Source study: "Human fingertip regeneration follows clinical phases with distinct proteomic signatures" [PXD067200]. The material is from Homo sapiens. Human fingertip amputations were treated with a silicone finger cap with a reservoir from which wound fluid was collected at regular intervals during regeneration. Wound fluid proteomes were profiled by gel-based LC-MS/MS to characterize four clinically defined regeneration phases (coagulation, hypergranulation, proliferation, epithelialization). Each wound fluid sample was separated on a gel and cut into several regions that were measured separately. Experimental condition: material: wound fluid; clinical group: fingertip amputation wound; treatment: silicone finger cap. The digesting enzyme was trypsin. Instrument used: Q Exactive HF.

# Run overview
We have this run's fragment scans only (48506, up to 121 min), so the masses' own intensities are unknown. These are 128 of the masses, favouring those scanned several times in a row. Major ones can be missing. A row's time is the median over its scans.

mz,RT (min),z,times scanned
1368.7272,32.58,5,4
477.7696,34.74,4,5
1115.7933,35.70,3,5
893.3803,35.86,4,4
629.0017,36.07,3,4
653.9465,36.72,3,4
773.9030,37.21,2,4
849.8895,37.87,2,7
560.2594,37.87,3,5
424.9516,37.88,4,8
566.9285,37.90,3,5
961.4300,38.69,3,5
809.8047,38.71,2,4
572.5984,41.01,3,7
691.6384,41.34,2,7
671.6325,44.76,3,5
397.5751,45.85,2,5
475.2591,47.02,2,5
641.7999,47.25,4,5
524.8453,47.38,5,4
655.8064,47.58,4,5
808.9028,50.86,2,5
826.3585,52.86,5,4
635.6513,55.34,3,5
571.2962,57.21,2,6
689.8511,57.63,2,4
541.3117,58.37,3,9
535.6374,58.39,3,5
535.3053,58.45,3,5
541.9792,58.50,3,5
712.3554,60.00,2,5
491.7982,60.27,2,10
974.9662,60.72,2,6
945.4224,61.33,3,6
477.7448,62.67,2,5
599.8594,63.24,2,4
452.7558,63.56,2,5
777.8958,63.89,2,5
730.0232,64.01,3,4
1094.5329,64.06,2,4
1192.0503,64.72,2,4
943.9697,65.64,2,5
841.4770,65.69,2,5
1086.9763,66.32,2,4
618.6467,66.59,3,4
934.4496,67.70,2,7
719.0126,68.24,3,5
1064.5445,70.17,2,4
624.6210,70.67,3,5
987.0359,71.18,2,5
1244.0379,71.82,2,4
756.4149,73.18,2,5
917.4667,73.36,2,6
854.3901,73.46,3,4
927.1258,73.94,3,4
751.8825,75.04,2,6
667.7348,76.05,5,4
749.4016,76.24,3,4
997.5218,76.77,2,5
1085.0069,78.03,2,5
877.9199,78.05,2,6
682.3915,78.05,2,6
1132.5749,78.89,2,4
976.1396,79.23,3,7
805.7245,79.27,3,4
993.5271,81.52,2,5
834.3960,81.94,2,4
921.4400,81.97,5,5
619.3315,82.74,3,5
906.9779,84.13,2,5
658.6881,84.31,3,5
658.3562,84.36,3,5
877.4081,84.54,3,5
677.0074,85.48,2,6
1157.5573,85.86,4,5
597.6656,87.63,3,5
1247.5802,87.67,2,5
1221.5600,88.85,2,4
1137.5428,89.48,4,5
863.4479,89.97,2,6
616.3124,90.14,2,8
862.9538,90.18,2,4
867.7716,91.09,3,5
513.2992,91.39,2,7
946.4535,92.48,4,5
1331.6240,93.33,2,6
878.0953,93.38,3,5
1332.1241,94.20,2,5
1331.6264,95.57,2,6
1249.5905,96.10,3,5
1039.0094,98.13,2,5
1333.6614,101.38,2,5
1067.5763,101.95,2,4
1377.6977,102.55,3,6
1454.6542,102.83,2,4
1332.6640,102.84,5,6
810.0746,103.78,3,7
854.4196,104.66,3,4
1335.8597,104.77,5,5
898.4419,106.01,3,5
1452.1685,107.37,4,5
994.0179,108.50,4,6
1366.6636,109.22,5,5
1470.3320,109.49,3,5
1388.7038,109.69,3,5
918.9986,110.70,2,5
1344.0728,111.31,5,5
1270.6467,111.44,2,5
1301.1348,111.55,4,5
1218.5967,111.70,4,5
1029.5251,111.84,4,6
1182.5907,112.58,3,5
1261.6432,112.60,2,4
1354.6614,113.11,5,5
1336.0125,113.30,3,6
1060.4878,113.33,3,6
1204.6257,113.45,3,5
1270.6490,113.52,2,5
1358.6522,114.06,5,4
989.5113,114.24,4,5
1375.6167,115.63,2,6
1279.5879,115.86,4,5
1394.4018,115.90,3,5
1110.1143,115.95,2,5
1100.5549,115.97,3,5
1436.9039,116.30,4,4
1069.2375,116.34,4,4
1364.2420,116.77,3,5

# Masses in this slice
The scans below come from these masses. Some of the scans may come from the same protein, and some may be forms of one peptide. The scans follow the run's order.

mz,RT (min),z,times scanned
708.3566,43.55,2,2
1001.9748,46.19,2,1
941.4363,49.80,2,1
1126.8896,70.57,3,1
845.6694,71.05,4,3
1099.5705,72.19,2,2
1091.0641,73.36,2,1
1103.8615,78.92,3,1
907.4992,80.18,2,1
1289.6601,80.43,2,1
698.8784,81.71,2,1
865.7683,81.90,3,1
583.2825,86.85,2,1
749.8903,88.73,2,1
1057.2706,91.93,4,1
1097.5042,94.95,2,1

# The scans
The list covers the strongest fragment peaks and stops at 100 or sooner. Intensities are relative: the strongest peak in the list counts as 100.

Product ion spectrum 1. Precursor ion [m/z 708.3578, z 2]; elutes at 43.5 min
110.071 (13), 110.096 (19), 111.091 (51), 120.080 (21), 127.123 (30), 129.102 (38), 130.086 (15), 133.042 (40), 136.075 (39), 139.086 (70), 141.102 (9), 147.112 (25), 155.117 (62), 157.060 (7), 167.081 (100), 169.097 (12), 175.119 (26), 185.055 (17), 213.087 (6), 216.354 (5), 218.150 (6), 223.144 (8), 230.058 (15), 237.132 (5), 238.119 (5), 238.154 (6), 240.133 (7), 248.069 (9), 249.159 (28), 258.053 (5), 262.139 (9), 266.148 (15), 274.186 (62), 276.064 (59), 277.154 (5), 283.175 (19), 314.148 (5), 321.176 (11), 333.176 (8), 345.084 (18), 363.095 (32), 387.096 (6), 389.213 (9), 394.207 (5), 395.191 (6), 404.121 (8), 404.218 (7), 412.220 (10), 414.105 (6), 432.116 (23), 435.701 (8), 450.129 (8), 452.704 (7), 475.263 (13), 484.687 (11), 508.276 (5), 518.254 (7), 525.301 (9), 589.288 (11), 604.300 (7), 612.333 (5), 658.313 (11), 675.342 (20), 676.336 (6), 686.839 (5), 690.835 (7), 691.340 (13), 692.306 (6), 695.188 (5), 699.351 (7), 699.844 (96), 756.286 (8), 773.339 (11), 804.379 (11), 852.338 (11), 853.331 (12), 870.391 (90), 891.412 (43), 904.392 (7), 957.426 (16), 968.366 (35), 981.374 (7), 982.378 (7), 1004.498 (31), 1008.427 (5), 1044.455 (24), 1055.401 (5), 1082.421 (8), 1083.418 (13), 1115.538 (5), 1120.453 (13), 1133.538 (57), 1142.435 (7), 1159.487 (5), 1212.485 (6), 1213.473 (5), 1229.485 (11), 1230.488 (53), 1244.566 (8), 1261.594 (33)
Peak labels: {"y1": 175.119, "y4": 475.263, "y5": 604.300, "y6": 675.342, "y7": 804.379, "y8": 891.412, "y9": 1004.498, "y10": 1133.538, "y11": 1261.594, "b1": 155.117, "b2": 283.175, "b3": 412.220, "b4": 525.301, "b5": 612.333, "y6-NH3": 658.313, "y10-H2O": 1115.538, "y11-NH3": 1244.566, "b2-NH3": 266.148, "b3-H2O": 394.207, "b3-NH3": 395.191, "b4-NH3": 508.276, "a1": 127.123, "parent-H2O++": 699.351, "parent-NH3++": 699.844}
Candidate: [Delta:H(2)C(2)]-KQELSEAEQATR
Estimated confidence: very likely, 85%
Alternative assignments: anything else [long shot, 15%]

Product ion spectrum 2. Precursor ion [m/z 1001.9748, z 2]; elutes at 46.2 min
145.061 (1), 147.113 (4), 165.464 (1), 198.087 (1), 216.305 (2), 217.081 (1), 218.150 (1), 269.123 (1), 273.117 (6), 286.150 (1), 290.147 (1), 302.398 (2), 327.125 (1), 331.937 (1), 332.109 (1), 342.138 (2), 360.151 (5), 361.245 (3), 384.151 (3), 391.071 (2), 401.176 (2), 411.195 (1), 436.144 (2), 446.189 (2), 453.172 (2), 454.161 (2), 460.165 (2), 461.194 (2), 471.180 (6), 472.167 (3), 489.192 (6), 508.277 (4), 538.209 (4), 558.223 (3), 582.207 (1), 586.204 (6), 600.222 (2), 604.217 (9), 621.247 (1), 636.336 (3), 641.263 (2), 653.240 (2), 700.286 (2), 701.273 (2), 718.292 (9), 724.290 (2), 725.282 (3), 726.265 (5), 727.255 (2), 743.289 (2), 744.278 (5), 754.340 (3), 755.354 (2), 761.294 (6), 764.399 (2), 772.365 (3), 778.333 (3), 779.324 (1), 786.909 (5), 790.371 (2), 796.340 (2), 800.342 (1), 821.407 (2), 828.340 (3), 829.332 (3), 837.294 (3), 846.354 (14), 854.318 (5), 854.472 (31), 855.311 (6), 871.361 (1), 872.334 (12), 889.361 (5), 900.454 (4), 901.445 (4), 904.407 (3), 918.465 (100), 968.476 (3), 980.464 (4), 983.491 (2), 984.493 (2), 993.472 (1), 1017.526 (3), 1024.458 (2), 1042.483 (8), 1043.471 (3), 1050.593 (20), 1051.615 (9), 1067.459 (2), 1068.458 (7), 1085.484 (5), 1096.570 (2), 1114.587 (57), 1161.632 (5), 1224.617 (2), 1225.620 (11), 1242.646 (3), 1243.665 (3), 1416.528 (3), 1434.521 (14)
Peak labels: {"y1": 147.113, "y3": 361.245, "y4": 508.277, "y5": 636.336, "y6": 764.399, "y7": 821.407, "y8": 918.465, "y9": 1017.526, "y10": 1114.587, "y11": 1242.646, "b2": 145.061, "b3": 273.117, "b4": 360.151, "b5": 489.192, "b6": 604.217, "b7": 761.294, "b8": 889.361, "b10": 1085.484, "y8-CH4SO": 854.472, "y8-H2O": 900.454, "y8-NH3": 901.445, "y10-CH4SO": 1050.593, "y10-H2O": 1096.570, "y11-H2O": 1224.617, "y11-NH3": 1225.620, "b4-H2O": 342.138, "b5-H2O": 471.180, "b5-NH3": 472.167, "b6-H2O": 586.204, "b7-H2O": 743.289, "b7-NH3": 744.278, "b8-H2O": 871.361, "b8-NH3": 872.334, "b10-H2O": 1067.459, "b10-NH3": 1068.458, "a5": 461.194, "parent-NH3++": 993.472, "internal SE": 217.081, "internal R[Deamidated]Q": 286.150, "internal SED": 332.109, "internal DR[Deamidated]Q": 401.176, "internal PGQQ": 411.195, "internal QSED": 460.165}
Candidate: SGQSEDR[Deamidated]QPVPGQQM[Oxidation]TLK
Estimated confidence: very likely, 90%

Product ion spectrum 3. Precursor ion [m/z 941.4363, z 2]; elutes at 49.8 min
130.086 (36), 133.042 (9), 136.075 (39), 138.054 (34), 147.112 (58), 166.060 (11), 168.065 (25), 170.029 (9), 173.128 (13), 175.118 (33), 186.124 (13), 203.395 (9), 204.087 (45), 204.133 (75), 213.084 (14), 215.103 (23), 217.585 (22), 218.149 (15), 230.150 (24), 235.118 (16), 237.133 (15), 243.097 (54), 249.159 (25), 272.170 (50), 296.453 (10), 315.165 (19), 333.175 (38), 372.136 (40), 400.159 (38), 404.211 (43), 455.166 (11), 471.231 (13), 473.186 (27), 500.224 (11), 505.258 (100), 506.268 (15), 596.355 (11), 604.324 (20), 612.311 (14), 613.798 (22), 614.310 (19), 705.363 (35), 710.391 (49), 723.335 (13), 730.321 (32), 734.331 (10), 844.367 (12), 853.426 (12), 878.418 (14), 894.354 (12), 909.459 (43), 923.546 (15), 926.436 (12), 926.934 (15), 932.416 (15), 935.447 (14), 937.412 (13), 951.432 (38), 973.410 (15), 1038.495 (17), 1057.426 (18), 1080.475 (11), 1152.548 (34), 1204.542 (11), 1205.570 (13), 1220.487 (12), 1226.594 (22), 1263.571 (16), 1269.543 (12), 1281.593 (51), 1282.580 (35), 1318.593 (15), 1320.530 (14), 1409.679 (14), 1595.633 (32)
Peak labels: {"y1": 147.112, "y2": 204.133, "y3": 333.175, "y4": 404.211, "y5": 505.258, "y6": 604.324, "y9": 909.459, "y10": 1038.495, "y11": 1152.548, "y12": 1281.593, "y13": 1409.679, "b2": 243.097, "b3": 372.136, "b4": 473.186, "b6": 730.321, "b7": 844.367, "b8": 973.410, "y1-NH3": 130.086, "y2-H2O": 186.124, "y3-H2O": 315.165, "y12-H2O": 1263.571, "a2": 215.103, "parent-H2O++": 932.416, "internal TK": 230.150}
Candidate: [Delta:H(2)C(2)]-SEETKENEGFTVTAEGK
Estimated confidence: very likely, 85%
Alternative assignments: anything else [long shot, 15%]

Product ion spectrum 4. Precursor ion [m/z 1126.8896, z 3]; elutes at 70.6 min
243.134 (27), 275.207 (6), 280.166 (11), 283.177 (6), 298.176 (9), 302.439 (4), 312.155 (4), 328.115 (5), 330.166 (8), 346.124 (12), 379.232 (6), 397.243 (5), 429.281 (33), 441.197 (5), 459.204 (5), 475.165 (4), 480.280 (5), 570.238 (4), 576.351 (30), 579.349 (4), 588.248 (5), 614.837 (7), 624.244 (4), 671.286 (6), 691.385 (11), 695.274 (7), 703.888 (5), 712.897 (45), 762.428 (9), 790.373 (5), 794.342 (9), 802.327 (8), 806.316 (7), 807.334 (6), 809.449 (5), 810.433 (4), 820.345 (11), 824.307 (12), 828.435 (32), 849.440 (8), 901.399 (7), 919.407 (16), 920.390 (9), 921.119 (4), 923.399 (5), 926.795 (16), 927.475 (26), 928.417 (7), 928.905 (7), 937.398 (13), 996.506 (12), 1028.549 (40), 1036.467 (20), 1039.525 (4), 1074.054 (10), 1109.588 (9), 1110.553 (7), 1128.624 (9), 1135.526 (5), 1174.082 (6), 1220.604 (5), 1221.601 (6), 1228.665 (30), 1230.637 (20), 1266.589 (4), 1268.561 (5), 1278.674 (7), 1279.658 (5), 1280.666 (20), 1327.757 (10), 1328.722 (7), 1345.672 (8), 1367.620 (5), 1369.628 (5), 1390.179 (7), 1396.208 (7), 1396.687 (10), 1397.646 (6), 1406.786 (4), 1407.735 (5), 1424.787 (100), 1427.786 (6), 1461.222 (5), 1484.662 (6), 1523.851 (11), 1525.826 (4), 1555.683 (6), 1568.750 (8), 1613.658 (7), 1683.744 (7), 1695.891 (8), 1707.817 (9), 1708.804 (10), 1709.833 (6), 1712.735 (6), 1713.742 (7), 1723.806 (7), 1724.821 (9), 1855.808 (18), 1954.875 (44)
Peak labels: {"y2": 275.207, "y4": 429.281, "y5": 576.351, "y6": 691.385, "y7": 828.435, "y9": 1028.549, "y11": 1228.665, "y11++": 614.837, "y12": 1327.757, "y13": 1424.787, "y13++": 712.897, "y14": 1523.851, "y14++": 762.428, "y16": 1695.891, "y20++": 1074.054, "y21++": 1109.588, "y22++": 1174.082, "y23++": 1230.637, "y25++": 1345.672, "y26++": 1396.208, "y29++": 1568.750, "b2": 243.134, "b3": 330.166, "b4": 459.204, "b5": 588.248, "b7": 820.345, "b8": 919.407, "b12": 1369.628, "b13": 1484.662, "b14": 1555.683, "b15": 1683.744, "b17": 1855.808, "b17++": 928.417, "b18": 1954.875, "y5-NH3++": 280.166, "y7-H2O": 810.433, "y13-H2O": 1406.786, "y13-H2O++": 703.888, "y19-H2O++": 996.506, "y23-H2O++": 1221.601, "b3-H2O": 312.155, "b4-H2O": 441.197, "b5-H2O": 570.238, "b6-H2O": 671.286, "b7-H2O": 802.327, "b8-H2O": 901.399, "internal PGK": 283.177, "internal PVT": 298.176, "internal ESE-H2O": 328.115, "internal ESE": 346.124, "internal VPVT": 397.243, "internal ESEE": 475.165}
Candidate: LESEETMVLEAHDAQGDVPVTVTVHDFPGKK
Estimated confidence: near certain, 99%

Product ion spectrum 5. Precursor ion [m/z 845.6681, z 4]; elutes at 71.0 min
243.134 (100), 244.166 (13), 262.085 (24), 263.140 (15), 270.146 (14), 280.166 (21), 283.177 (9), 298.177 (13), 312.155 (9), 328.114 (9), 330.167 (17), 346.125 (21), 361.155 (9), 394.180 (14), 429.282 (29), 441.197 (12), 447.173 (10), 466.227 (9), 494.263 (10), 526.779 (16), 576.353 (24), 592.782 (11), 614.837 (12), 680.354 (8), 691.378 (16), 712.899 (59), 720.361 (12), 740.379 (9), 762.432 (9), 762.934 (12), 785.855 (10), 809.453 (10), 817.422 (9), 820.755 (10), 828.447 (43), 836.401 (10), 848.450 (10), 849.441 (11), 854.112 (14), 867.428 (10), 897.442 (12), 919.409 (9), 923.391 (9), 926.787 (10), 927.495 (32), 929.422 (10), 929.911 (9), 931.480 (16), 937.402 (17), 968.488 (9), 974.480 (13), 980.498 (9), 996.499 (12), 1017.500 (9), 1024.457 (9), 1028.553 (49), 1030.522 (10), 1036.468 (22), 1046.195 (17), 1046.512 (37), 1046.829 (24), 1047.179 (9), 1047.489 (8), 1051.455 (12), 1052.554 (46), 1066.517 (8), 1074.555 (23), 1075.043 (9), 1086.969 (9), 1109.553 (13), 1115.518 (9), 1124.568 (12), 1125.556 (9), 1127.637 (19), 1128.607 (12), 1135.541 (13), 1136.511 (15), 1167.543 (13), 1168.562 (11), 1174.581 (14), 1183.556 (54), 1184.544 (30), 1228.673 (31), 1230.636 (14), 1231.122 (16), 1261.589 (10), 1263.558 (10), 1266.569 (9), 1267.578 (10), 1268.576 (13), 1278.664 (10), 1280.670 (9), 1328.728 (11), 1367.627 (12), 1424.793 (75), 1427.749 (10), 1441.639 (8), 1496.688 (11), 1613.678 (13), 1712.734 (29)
Against scan 4, the neutral mass is about 1.00 Da heavier. Recurring here: scan 4's y6, y7, y9, y11, y11++, y13, y13++ and y14++. Moved by the same mass, divided by the ion's charge: that scan's y20++ to 1074.555, y22++ to 1174.581, y23++ to 1231.122.
Peak labels: {"y4": 429.282, "y5": 576.353, "y6": 691.378, "y7": 828.447, "y8": 927.495, "y9": 1028.553, "y10": 1127.637, "y11": 1228.673, "y11++": 614.837, "y13": 1424.793, "y13++": 712.899, "y14++": 762.432, "y16++": 848.450, "y20++": 1074.555, "y21+++": 740.379, "y22++": 1174.581, "y23++": 1231.122, "y24++": 1280.670, "y24+++": 854.112, "y26+++": 931.480, "y27+++": 974.480, "y28+++": 1017.500, "y29+++": 1046.512, "b2": 243.134, "b3": 330.167, "b8": 919.409, "y5-NH3++": 280.166, "b3-H2O": 312.155, "b4-H2O": 441.197, "b22-H2O++": 1167.543, "internal PGK": 283.177, "internal PVT": 298.177, "internal ESE-H2O": 328.114, "internal ESE": 346.125, "internal SEET": 447.173, "y14++ M+1": 762.934}
Candidate: LESEETMVLEAHDAQ[Deamidated]GDVPVTVTVHDFPGKK
Estimated confidence: toss-up, 55%
Alternative assignments: LESEETMVLEAHDAQGDVPVTVTVHDFPGKK as its M+1 isotope [toss-up, 40%]

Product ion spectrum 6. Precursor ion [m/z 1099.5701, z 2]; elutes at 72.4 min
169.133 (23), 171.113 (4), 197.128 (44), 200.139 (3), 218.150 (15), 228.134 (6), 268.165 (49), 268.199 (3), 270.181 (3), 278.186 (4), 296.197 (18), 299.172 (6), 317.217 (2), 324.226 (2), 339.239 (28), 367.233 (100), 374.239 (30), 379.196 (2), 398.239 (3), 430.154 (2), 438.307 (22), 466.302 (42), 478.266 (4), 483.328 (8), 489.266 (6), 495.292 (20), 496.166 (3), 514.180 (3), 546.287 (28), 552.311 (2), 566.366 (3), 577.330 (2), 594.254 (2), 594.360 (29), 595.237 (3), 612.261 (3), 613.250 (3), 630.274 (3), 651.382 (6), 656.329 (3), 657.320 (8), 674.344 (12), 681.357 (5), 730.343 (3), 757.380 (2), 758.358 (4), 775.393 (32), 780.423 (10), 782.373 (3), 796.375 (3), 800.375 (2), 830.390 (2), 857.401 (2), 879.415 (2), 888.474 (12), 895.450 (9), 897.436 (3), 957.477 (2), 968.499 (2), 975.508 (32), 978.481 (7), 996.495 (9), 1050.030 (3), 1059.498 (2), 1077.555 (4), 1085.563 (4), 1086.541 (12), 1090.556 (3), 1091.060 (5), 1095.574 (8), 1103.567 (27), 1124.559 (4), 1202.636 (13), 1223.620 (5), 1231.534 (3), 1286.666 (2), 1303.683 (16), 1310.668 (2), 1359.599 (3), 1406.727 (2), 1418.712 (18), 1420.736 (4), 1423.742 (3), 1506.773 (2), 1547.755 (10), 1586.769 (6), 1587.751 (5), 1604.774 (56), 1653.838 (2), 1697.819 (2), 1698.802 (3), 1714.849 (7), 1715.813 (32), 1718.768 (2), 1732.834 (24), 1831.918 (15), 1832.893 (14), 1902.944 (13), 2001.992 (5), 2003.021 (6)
Peak labels: {"y2": 218.150, "y3": 317.217, "y4": 374.239, "y5": 489.266, "y6": 546.287, "y7": 674.344, "y8": 775.393, "y9": 888.474, "y10": 975.508, "y11": 1103.567, "y12": 1202.636, "y13": 1303.683, "y14": 1418.712, "y15": 1547.755, "y16": 1604.774, "y17": 1732.834, "y19": 1902.944, "y20": 2001.992, "y21++": 1050.030, "b2": 197.128, "b3": 296.197, "b4": 367.233, "b5": 466.302, "b6": 594.360, "b7": 651.382, "b8": 780.423, "b9": 895.450, "b10": 996.495, "b11": 1095.574, "b12": 1223.620, "b13": 1310.668, "b14": 1423.742, "y2-H2O": 200.139, "y7-H2O": 656.329, "y7-NH3": 657.320, "y8-H2O": 757.380, "y11-H2O": 1085.563, "y11-NH3": 1086.541, "y13-NH3": 1286.666, "y16-H2O": 1586.769, "y16-NH3": 1587.751, "y17-NH3": 1715.813, "b3-H2O": 278.186, "b6-NH3": 577.330, "b10-H2O": 978.481, "b11-H2O": 1077.555, "b15-H2O": 1506.773, "a2": 169.133, "a3": 268.199, "a4": 339.239, "a5": 438.307, "a6": 566.366, "a10": 968.499, "parent-H2O++": 1090.556, "parent-NH3++": 1091.060, "internal VA": 171.113, "internal VQ": 228.134, "internal PVA": 268.165, "internal VAV": 270.181, "internal AVQ": 299.172, "internal VAVQ": 398.239, "internal QGED": 430.154, "internal PVAVQ": 495.292, "internal PVAVQG": 552.311}
Candidate: VPVAVQGEDTVQSLTQGDGVAK
Estimated confidence: near certain, 99%

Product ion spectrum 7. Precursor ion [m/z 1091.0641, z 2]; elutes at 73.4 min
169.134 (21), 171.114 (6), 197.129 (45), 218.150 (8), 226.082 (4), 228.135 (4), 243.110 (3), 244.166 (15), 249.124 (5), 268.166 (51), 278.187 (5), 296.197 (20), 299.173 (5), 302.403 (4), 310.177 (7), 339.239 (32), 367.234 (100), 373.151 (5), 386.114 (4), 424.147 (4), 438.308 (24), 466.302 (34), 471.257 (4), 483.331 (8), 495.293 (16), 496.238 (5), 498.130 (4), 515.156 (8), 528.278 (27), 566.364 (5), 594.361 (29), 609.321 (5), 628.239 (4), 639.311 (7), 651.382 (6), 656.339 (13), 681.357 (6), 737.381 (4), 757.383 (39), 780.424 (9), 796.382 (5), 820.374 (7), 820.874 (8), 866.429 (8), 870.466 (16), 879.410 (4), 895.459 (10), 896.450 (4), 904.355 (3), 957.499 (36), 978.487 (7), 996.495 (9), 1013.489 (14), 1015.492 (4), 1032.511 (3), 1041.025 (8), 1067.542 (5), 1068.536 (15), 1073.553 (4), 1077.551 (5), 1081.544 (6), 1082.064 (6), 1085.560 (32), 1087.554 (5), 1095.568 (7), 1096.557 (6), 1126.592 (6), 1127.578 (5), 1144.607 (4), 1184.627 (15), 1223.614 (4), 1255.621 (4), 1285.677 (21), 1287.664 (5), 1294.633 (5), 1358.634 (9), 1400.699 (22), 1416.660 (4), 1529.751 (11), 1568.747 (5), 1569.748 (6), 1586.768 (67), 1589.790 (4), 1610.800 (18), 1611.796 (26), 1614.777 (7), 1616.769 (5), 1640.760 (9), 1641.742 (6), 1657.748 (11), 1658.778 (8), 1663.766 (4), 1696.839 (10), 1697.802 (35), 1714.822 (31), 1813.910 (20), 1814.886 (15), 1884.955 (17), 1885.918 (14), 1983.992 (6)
Compared with scan 6, the neutral mass is about 17.01 Da lighter. The peaks in common include that scan's b5, b6, b7, b8, b9, b10, b11 and y2. Shifted by that mass: that scan's y19 to 1885.918.
Peak labels: {"y2": 218.150, "y18": 1814.886, "y19": 1885.918, "b2": 197.129, "b3": 296.197, "b4": 367.234, "b5": 466.302, "b6": 594.361, "b7": 651.382, "b8": 780.424, "b9": 895.459, "b10": 996.495, "b11": 1095.568, "y5-H2O": 471.257, "y6-H2O": 528.278, "y7-H2O": 639.311, "y11-H2O": 1068.536, "y16-H2O": 1569.748, "y17-H2O": 1697.802, "y21-H2O++": 1032.511, "b3-H2O": 278.187, "b10-H2O": 978.487, "b11-H2O": 1077.551, "a2": 169.134, "a4": 339.239, "a5": 438.308, "a6": 566.364, "internal GVA": 228.135, "internal PVA": 268.166, "internal AVQ": 299.173, "internal PVAVQ": 495.293}
Candidate: VPVAVQGEDTVQSLTQ[Ammonia-loss]GDGVAK
Estimated confidence: toss-up, 50%
Alternative assignments: VPVAVQGEDTVQ[Ammonia-loss]SLTQGDGVAK [long shot, 20%]; anything else [long shot, 30%]

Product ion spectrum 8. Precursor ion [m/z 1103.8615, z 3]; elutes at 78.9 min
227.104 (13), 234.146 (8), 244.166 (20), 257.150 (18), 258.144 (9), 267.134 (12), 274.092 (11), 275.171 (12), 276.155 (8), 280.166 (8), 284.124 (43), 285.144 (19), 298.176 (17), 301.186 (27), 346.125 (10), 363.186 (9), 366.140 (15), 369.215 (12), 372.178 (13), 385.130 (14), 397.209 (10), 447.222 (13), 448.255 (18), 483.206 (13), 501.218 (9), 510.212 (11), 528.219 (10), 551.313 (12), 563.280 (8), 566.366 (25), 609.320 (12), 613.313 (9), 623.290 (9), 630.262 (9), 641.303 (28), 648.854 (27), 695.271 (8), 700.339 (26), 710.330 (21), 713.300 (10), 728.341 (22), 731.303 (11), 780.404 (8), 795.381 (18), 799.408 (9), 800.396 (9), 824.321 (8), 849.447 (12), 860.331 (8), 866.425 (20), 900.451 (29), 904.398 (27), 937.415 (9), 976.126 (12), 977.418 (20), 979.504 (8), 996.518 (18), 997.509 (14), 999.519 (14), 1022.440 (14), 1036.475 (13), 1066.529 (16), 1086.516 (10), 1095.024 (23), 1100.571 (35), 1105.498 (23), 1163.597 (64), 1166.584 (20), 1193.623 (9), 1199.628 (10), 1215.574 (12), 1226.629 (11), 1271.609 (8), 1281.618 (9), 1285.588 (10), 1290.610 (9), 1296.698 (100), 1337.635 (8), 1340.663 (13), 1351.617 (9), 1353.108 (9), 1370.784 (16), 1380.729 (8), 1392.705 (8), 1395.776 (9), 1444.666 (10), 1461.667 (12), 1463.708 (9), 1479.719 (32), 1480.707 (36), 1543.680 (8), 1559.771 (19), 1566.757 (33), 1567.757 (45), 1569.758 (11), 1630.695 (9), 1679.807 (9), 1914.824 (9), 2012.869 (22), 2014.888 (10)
Peak labels: {"y3": 301.186, "y4": 448.255, "y5": 563.280, "y6": 700.339, "y7": 799.408, "y8": 900.451, "y9": 999.519, "y10": 1100.571, "y11": 1199.628, "y12": 1296.698, "y12++": 648.854, "y13": 1395.776, "y22++": 1166.584, "b13": 1543.680, "b17": 1914.824, "b20++": 1105.498, "a2": 258.144, "internal PVT-H2O": 280.166, "internal PVT": 298.176, "internal ESE": 346.125}
Candidate: [Carbamyl]-LESEETM[Oxidation]VLEAHDAQGDVPVTVTVHDFPGK
Estimated confidence: long shot, 25%
Alternative assignments: anything else [likely, 75%]

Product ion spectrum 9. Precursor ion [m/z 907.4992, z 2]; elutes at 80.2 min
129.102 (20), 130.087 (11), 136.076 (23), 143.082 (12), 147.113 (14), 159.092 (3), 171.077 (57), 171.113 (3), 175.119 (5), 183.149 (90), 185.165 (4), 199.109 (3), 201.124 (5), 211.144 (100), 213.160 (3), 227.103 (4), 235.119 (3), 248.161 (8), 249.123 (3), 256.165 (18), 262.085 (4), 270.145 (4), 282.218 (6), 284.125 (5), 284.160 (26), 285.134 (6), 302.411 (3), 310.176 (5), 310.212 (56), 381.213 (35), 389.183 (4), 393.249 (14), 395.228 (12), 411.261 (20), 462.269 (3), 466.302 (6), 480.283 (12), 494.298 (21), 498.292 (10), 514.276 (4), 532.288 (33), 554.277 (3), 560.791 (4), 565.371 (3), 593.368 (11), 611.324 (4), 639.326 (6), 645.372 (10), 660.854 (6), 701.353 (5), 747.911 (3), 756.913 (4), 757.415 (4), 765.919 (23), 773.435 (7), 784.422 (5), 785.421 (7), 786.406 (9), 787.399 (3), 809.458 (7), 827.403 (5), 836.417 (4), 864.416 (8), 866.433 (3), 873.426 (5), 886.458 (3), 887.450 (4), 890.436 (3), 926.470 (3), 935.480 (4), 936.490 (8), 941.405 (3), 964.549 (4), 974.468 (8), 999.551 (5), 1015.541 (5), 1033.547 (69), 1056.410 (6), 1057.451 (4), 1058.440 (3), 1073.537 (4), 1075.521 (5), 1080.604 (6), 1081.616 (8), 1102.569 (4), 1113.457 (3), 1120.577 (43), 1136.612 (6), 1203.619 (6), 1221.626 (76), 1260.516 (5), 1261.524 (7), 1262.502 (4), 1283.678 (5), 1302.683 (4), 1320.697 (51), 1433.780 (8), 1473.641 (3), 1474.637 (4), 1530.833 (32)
Peak labels: {"y1": 147.113, "y2": 248.161, "y3": 395.228, "y4": 532.288, "y5": 645.372, "y6": 773.435, "y7": 936.490, "y8": 1033.547, "y9": 1120.577, "y9++": 560.791, "y10": 1221.626, "y11": 1320.697, "y11++": 660.854, "y12": 1433.780, "y13": 1530.833, "y13++": 765.919, "b2": 171.077, "b3": 284.160, "b4": 381.213, "b5": 494.298, "b6": 593.368, "y1-H2O": 129.102, "y1-NH3": 130.087, "y4-H2O": 514.276, "y8-H2O": 1015.541, "y9-H2O": 1102.569, "y10-H2O": 1203.619, "y11-H2O": 1302.683, "y13-H2O++": 756.913, "a2": 143.082, "a3": 256.165, "a5": 466.302, "a6": 565.371, "internal GI": 171.113, "internal IP-CO": 183.149, "internal IV-CO": 185.165, "internal VT": 201.124, "internal IP": 211.144, "internal IV": 213.160, "internal FT": 249.123, "internal HF": 285.134, "internal PIV": 310.212, "internal PYQ": 389.183, "internal PIVT": 411.261, "internal PIVTS": 498.292, "internal PYQIH": 639.326, "imm Y": 136.076, "y13-H2O++ M+1": 757.415}
Candidate: [Delta:H(2)C(2)]-SGIPIVTSPYQIHFTK
Estimated confidence: very likely, 85%
Alternative assignments: anything else [long shot, 15%]

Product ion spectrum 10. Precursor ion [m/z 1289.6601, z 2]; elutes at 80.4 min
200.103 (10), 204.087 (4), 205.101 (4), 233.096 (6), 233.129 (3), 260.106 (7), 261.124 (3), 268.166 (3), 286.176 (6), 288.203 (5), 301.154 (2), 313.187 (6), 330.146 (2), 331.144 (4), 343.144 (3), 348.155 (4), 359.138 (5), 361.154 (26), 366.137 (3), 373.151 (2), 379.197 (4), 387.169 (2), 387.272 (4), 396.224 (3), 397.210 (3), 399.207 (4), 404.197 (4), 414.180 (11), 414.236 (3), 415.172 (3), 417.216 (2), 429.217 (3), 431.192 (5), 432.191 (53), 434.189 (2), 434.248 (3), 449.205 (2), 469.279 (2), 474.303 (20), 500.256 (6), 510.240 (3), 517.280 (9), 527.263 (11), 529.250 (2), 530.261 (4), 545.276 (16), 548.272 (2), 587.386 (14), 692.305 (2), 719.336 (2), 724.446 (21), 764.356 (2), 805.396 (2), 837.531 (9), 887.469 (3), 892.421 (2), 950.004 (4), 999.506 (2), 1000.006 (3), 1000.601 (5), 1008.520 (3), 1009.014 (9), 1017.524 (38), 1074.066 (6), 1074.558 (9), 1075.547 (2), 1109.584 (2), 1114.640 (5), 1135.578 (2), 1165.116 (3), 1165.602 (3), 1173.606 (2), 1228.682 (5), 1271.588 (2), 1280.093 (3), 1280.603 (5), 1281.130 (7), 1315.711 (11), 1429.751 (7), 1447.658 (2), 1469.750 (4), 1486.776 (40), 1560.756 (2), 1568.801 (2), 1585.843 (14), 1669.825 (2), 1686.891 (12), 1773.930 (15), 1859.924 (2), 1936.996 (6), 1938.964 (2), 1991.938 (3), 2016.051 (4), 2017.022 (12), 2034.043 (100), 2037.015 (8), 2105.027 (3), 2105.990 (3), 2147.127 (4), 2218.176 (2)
Peak labels: {"y2": 288.203, "y3": 387.272, "y4": 474.303, "y5": 587.386, "y6": 724.446, "y7": 837.531, "y8": 1000.601, "y9": 1114.640, "y10": 1228.682, "y11": 1315.711, "y12": 1429.751, "y13": 1486.776, "y14": 1585.843, "y15": 1686.891, "y16": 1773.930, "y16++": 887.469, "y17": 1936.996, "y18": 2034.043, "y18++": 1017.524, "y19": 2147.127, "y19++": 1074.066, "y20": 2218.176, "y20++": 1109.584, "y21++": 1173.606, "b2": 233.096, "b3": 361.154, "b4": 432.191, "b5": 545.276, "b7": 805.396, "b8": 892.421, "b18": 1991.938, "b19": 2105.027, "y13-NH3": 1469.750, "y18-NH3": 2017.022, "y18-H2O++": 1008.520, "y18-NH3++": 1009.014, "b3-H2O": 343.144, "b4-H2O": 414.180, "b5-H2O": 527.263, "b14-NH3": 1447.658, "a2": 205.101, "a4": 404.197, "a5": 517.280, "internal QA": 200.103, "internal PY-CO": 233.129, "internal MQ": 260.106, "internal PY": 261.124, "internal QAL": 313.187, "internal PYS-H2O": 330.146, "internal MQA": 331.144, "internal PYS": 348.155, "internal PYST": 449.205, "internal PYSTV": 548.272}
Candidate: TMQALPYSTVGNSNNYLHLSVLR
Estimated confidence: near certain, 99%

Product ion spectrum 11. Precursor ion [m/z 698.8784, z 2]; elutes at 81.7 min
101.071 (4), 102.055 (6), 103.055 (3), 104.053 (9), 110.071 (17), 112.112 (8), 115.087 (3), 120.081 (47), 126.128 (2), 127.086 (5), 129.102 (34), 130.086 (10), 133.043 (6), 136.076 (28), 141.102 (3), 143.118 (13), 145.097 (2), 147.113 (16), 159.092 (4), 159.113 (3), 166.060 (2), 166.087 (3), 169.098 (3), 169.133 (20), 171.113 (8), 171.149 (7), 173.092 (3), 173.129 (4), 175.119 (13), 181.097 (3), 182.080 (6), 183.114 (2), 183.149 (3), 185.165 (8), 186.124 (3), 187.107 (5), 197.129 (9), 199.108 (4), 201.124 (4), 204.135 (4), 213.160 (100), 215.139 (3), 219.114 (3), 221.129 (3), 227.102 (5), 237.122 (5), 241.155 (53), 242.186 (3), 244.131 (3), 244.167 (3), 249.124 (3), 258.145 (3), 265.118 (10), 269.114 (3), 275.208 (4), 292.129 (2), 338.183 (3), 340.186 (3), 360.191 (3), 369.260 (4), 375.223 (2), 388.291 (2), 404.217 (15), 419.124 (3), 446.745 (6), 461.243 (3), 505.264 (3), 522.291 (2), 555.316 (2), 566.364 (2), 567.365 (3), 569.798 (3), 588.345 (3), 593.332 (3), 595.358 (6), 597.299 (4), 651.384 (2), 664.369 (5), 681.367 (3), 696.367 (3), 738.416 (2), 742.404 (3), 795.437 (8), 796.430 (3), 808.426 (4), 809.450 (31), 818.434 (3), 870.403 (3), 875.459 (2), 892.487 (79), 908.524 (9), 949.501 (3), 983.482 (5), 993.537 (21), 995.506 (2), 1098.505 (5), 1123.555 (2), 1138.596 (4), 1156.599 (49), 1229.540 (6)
Peak labels: {"y1": 175.119, "y2": 338.183, "y5": 651.384, "y6": 738.416, "y7": 795.437, "y8": 892.487, "y8++": 446.745, "y9": 993.537, "y10": 1156.599, "b2": 241.155, "b3": 404.217, "b4": 505.264, "y8-NH3": 875.459, "y10-H2O": 1138.596, "y10-H2O++": 569.798, "a2": 213.160, "internal TP-CO": 171.113, "internal TV-CO": 173.129, "internal TP-H2O": 181.097, "internal TV-H2O": 183.114, "internal TP": 199.108, "internal TV": 201.124, "internal YT-CO": 237.122, "internal YT": 265.118, "internal PGSTVL": 555.316, "imm Y": 136.076}
Candidate: [Delta:H(2)C(2)]-TIYTPGSTVLYR
Estimated confidence: likely, 65%
Alternative assignments: anything else [long shot, 35%]

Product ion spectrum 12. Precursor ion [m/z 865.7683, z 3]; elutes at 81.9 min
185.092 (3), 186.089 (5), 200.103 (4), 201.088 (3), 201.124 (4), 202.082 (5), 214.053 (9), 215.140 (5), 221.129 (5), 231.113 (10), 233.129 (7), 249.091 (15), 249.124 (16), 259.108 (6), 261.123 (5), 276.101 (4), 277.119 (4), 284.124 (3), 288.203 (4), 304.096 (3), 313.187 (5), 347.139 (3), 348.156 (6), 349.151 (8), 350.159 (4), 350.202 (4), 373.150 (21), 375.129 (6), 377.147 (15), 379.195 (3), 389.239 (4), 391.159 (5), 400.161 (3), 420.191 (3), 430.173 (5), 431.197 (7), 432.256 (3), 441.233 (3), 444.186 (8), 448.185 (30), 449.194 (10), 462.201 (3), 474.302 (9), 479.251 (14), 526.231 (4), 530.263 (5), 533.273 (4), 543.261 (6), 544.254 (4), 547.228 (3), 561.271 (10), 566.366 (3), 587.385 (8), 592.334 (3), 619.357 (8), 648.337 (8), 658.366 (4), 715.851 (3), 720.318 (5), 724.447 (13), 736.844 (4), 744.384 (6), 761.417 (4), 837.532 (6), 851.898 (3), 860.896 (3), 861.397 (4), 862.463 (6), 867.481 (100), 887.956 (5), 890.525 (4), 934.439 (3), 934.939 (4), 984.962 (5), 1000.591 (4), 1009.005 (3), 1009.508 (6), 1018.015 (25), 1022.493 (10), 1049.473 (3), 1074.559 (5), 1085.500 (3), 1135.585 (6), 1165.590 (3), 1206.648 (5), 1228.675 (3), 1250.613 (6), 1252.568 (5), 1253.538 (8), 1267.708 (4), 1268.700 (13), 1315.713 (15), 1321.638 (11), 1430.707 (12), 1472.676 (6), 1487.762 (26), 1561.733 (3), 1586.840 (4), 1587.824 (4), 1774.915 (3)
Against scan 10, the neutral mass is about 16.98 Da heavier. Shared peaks include scan 10's y2, y4, y5, y6, y7, y8, y10 and y11.
Peak labels: {"y2": 288.203, "y4": 474.302, "y5": 587.385, "y6": 724.447, "y7": 837.532, "y8": 1000.591, "y10": 1228.675, "y11": 1315.713, "y11++": 658.366, "y13": 1487.762, "y13++": 744.384, "y14": 1586.840, "y16": 1774.915, "y16++": 887.956, "y18++": 1018.015, "y19++": 1074.559, "b2": 249.091, "b3": 377.147, "b4": 448.185, "b5": 561.271, "y18-H2O++": 1009.005, "y18-NH3++": 1009.508, "y21-NH3++": 1165.590, "b2-CH4SO": 185.092, "b4-H2O": 430.173, "b5-H2O": 543.261, "a3": 349.151, "a4": 420.191, "a5": 533.273, "internal QAL": 313.187, "internal M[Oxidation]QA": 347.139, "internal PYS": 348.156}
Candidate: TM[Oxidation]QALPYSTVGN[Deamidated]SNNYLHLSVLR
Estimated confidence: near certain, 98%

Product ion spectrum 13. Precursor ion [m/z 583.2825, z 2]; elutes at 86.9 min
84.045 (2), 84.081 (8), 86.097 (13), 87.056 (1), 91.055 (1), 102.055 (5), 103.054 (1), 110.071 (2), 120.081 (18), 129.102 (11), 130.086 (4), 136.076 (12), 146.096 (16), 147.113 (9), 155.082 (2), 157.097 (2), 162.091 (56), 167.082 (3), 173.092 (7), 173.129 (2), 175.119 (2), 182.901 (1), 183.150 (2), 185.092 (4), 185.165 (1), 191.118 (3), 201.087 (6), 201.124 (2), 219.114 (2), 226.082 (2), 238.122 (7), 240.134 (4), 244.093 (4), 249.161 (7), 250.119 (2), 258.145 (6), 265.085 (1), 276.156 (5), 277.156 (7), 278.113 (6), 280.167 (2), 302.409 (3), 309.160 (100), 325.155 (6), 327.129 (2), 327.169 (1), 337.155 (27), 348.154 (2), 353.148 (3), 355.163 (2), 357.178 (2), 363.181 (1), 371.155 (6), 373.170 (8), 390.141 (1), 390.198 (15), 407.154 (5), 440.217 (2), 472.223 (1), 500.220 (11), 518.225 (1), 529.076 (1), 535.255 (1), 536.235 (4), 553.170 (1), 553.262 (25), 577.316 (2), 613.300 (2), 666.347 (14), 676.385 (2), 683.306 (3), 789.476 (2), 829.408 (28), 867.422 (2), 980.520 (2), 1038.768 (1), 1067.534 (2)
Peak labels: {"y1": 147.113, "y2": 276.156, "y3": 390.198, "y4": 553.262, "y5": 666.347, "y6": 829.408, "b2": 337.155, "b3": 500.220, "b4": 613.300, "y1-H2O": 129.102, "y1-NH3": 130.086, "y2-H2O": 258.145, "y3-NH3": 373.170, "y4-H2O": 535.255, "y4-NH3": 536.235, "a1": 146.096, "a2": 309.160, "a3": 472.223, "internal NE-H2O": 226.082, "internal NE": 244.093, "internal YI-CO": 249.161, "internal YN-CO": 250.119, "internal YI": 277.156, "internal YN": 278.113, "internal YNE": 407.154, "internal YYI": 440.217, "imm E-H2O": 84.045, "imm K-NH3": 84.081, "imm L/I": 86.097, "imm N": 87.056, "imm E": 102.055, "imm F": 120.081, "imm Y": 136.076}
Candidate: [Delta:H(2)C(2)]-FYYIYNEK
Estimated confidence: very likely, 85%
Alternative assignments: anything else [long shot, 15%]

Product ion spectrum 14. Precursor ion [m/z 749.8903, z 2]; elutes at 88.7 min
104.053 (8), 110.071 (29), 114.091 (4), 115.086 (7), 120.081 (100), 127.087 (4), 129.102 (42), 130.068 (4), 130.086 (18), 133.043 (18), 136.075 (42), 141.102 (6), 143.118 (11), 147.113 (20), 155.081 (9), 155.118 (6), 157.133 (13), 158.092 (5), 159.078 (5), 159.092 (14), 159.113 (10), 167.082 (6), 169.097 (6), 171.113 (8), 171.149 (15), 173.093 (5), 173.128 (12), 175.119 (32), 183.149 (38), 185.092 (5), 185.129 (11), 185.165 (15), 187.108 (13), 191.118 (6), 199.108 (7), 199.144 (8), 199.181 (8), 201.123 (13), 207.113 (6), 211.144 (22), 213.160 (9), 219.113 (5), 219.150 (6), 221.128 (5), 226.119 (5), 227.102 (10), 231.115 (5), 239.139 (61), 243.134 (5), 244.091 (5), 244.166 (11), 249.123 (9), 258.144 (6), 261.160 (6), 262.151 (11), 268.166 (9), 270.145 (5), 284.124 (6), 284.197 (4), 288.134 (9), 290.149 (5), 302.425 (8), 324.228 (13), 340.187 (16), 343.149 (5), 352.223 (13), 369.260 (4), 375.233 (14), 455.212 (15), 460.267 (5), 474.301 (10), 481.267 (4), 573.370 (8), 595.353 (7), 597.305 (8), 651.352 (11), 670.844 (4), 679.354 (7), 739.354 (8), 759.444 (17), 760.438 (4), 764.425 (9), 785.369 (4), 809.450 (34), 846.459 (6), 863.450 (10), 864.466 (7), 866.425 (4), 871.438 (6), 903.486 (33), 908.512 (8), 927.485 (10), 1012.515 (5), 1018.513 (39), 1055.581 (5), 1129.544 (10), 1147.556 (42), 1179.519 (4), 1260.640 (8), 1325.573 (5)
Peak labels: {"y1": 175.119, "y2": 262.151, "y3": 375.233, "y4": 474.301, "y5": 573.370, "y8": 846.459, "y9": 903.486, "y10": 1018.513, "y11": 1147.556, "y12": 1260.640, "y13++": 679.354, "b2": 239.139, "b3": 352.223, "b4": 481.267, "y1-NH3": 158.092, "y11-H2O": 1129.544, "y13-NH3++": 670.844, "b2-H2O": 221.128, "a1": 114.091, "a2": 211.144, "a3": 324.228, "internal PIE": 340.187, "internal PIED": 455.212}
Candidate: [Formyl]-IPIEDGSGEVVLSR
Estimated confidence: very likely, 85%
Alternative assignments: anything else [long shot, 15%]

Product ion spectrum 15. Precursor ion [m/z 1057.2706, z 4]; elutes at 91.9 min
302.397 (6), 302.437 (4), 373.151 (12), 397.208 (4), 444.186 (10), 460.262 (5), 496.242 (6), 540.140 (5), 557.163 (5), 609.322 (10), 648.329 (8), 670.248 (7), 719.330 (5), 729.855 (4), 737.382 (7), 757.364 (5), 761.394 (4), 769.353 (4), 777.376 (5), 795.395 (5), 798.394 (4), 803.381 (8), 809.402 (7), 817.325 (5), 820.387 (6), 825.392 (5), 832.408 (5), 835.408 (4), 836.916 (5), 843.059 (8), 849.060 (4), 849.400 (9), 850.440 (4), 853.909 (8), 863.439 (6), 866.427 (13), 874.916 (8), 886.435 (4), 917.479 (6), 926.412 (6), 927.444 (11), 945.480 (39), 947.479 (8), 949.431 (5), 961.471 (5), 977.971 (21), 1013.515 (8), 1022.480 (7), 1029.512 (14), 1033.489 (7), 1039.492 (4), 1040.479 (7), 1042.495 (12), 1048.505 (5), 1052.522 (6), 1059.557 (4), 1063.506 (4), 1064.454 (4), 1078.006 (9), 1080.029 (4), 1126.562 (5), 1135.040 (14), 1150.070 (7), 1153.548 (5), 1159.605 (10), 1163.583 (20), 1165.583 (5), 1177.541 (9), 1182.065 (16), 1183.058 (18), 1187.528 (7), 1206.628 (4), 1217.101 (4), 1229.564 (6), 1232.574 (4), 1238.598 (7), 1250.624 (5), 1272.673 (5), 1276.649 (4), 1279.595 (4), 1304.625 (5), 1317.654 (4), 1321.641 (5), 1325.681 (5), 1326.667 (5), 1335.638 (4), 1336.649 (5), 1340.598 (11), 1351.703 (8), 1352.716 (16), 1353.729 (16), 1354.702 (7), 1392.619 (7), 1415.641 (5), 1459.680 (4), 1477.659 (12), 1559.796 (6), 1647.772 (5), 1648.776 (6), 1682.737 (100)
Peak labels: {"y5": 719.330, "y6": 820.387, "y7": 949.431, "y8": 1064.454, "y9": 1177.541, "y10": 1340.598, "y11": 1477.659, "y13": 1647.772, "y17++": 1029.512, "y18++": 1080.029, "b14++": 761.394, "b25++": 1325.681, "b35+++": 1317.654, "b15-H2O++": 809.402, "b16-H2O++": 874.916, "y13 M+1": 1648.776}
Candidate: LKHLIVTPSGC[Carbamidomethyl]GEQ[Deamidated]NMIGMTPTVIAVHYLDETEQWEK
Estimated confidence: toss-up, 40%
Alternative assignments: LKHLIVTPSGC[Carbamidomethyl]GEQN[Deamidated]MIGMTPTVIAVHYLDETEQWEK [long shot, 30%]; LKHLIVTPSGC[Carbamidomethyl]GEQNMIGMTPTVIAVHYLDETEQWEK as its M+1 isotope [long shot, 5%]; anything else [long shot, 25%]

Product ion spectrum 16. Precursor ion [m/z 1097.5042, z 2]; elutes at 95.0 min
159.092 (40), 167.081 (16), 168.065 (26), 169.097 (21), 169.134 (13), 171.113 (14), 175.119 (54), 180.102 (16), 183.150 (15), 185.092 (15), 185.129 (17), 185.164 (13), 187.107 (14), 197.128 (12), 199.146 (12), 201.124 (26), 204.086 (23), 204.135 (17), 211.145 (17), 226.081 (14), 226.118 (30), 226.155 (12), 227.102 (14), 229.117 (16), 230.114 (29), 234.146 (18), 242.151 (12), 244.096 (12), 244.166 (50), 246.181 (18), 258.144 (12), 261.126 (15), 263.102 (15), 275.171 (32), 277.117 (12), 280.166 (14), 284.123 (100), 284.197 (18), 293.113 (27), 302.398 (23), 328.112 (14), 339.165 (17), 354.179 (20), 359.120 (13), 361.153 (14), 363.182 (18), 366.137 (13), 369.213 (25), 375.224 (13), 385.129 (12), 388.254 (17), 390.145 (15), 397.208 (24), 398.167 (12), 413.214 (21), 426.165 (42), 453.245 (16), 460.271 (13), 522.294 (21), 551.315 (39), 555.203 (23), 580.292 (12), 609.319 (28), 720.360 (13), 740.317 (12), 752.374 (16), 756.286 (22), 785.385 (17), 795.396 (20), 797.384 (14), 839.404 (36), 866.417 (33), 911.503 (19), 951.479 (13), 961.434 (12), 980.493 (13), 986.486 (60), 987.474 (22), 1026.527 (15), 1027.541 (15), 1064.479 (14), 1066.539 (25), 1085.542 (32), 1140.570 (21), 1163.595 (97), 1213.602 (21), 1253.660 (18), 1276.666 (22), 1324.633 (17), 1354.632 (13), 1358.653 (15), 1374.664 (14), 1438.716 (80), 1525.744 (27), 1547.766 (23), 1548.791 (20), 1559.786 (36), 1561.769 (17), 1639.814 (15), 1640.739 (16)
Peak labels: {"y2": 246.181, "y3": 375.224, "y4": 522.294, "y6": 752.374, "y7": 839.404, "y8": 986.486, "y9": 1085.542, "y10": 1213.602, "y12": 1438.716, "y13": 1525.744, "y14": 1639.814, "b2": 263.102, "b3": 426.165, "b4": 555.203, "b6": 756.286, "y11-NH3": 1324.633, "a3": 398.167, "internal PQQ": 354.179, "internal PQQV": 453.245}
Candidate: [Formyl]-AYYENSPQQVFSTEFEVK
Estimated confidence: very likely, 90%

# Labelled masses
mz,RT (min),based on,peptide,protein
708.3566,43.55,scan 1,[Delta:H(2)C(2)]-KQELSEAEQATR,C3
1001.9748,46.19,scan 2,SGQSEDR[Deamidated]QPVPGQQM[Oxidation]TLK,C3
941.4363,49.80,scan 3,[Delta:H(2)C(2)]-SEETKENEGFTVTAEGK,C3
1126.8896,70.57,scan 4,LESEETMVLEAHDAQGDVPVTVTVHDFPGKK,C3
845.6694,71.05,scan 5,LESEETMVLEAHDAQ[Deamidated]GDVPVTVTVHDFPGKK (uncertain),C3
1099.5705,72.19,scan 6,VPVAVQGEDTVQSLTQGDGVAK,C3
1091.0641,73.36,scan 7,VPVAVQGEDTVQSLTQ[Ammonia-loss]GDGVAK (uncertain),"C3, if the peptide is right"
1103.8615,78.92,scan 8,[Carbamyl]-LESEETM[Oxidation]VLEAHDAQGDVPVTVTVHDFPGK (only a guess),"C3, if the peptide is right"
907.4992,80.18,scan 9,[Delta:H(2)C(2)]-SGIPIVTSPYQIHFTK,C3
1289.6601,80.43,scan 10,TMQALPYSTVGNSNNYLHLSVLR,C3
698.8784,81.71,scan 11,[Delta:H(2)C(2)]-TIYTPGSTVLYR (uncertain),"C3, if the peptide is right"
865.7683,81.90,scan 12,TM[Oxidation]QALPYSTVGN[Deamidated]SNNYLHLSVLR,C3
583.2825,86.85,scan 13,[Delta:H(2)C(2)]-FYYIYNEK,C3
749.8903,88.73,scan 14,[Formyl]-IPIEDGSGEVVLSR,C3
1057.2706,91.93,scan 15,LKHLIVTPSGC[Carbamidomethyl]GEQ[Deamidated]NMIGMTPTVIAVHYLDETEQWEK (only a guess),"C3, if the peptide is right"
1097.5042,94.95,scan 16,[Formyl]-AYYENSPQQVFSTEFEVK,C3

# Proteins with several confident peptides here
- Scans 1, 2, 3, 4, 5, 6, 9, 10, 12, 13, 14 and 16: 10 peptides of Complement C3 (C3, P01024). These scans cover residues 36-66, 208-225, 242-249, 291-304, 344-359, 387-408, 428-462, 567-584 and 1321-1337 of its 1663 residues. Scans 7, 8, 11 and 15 may belong here too.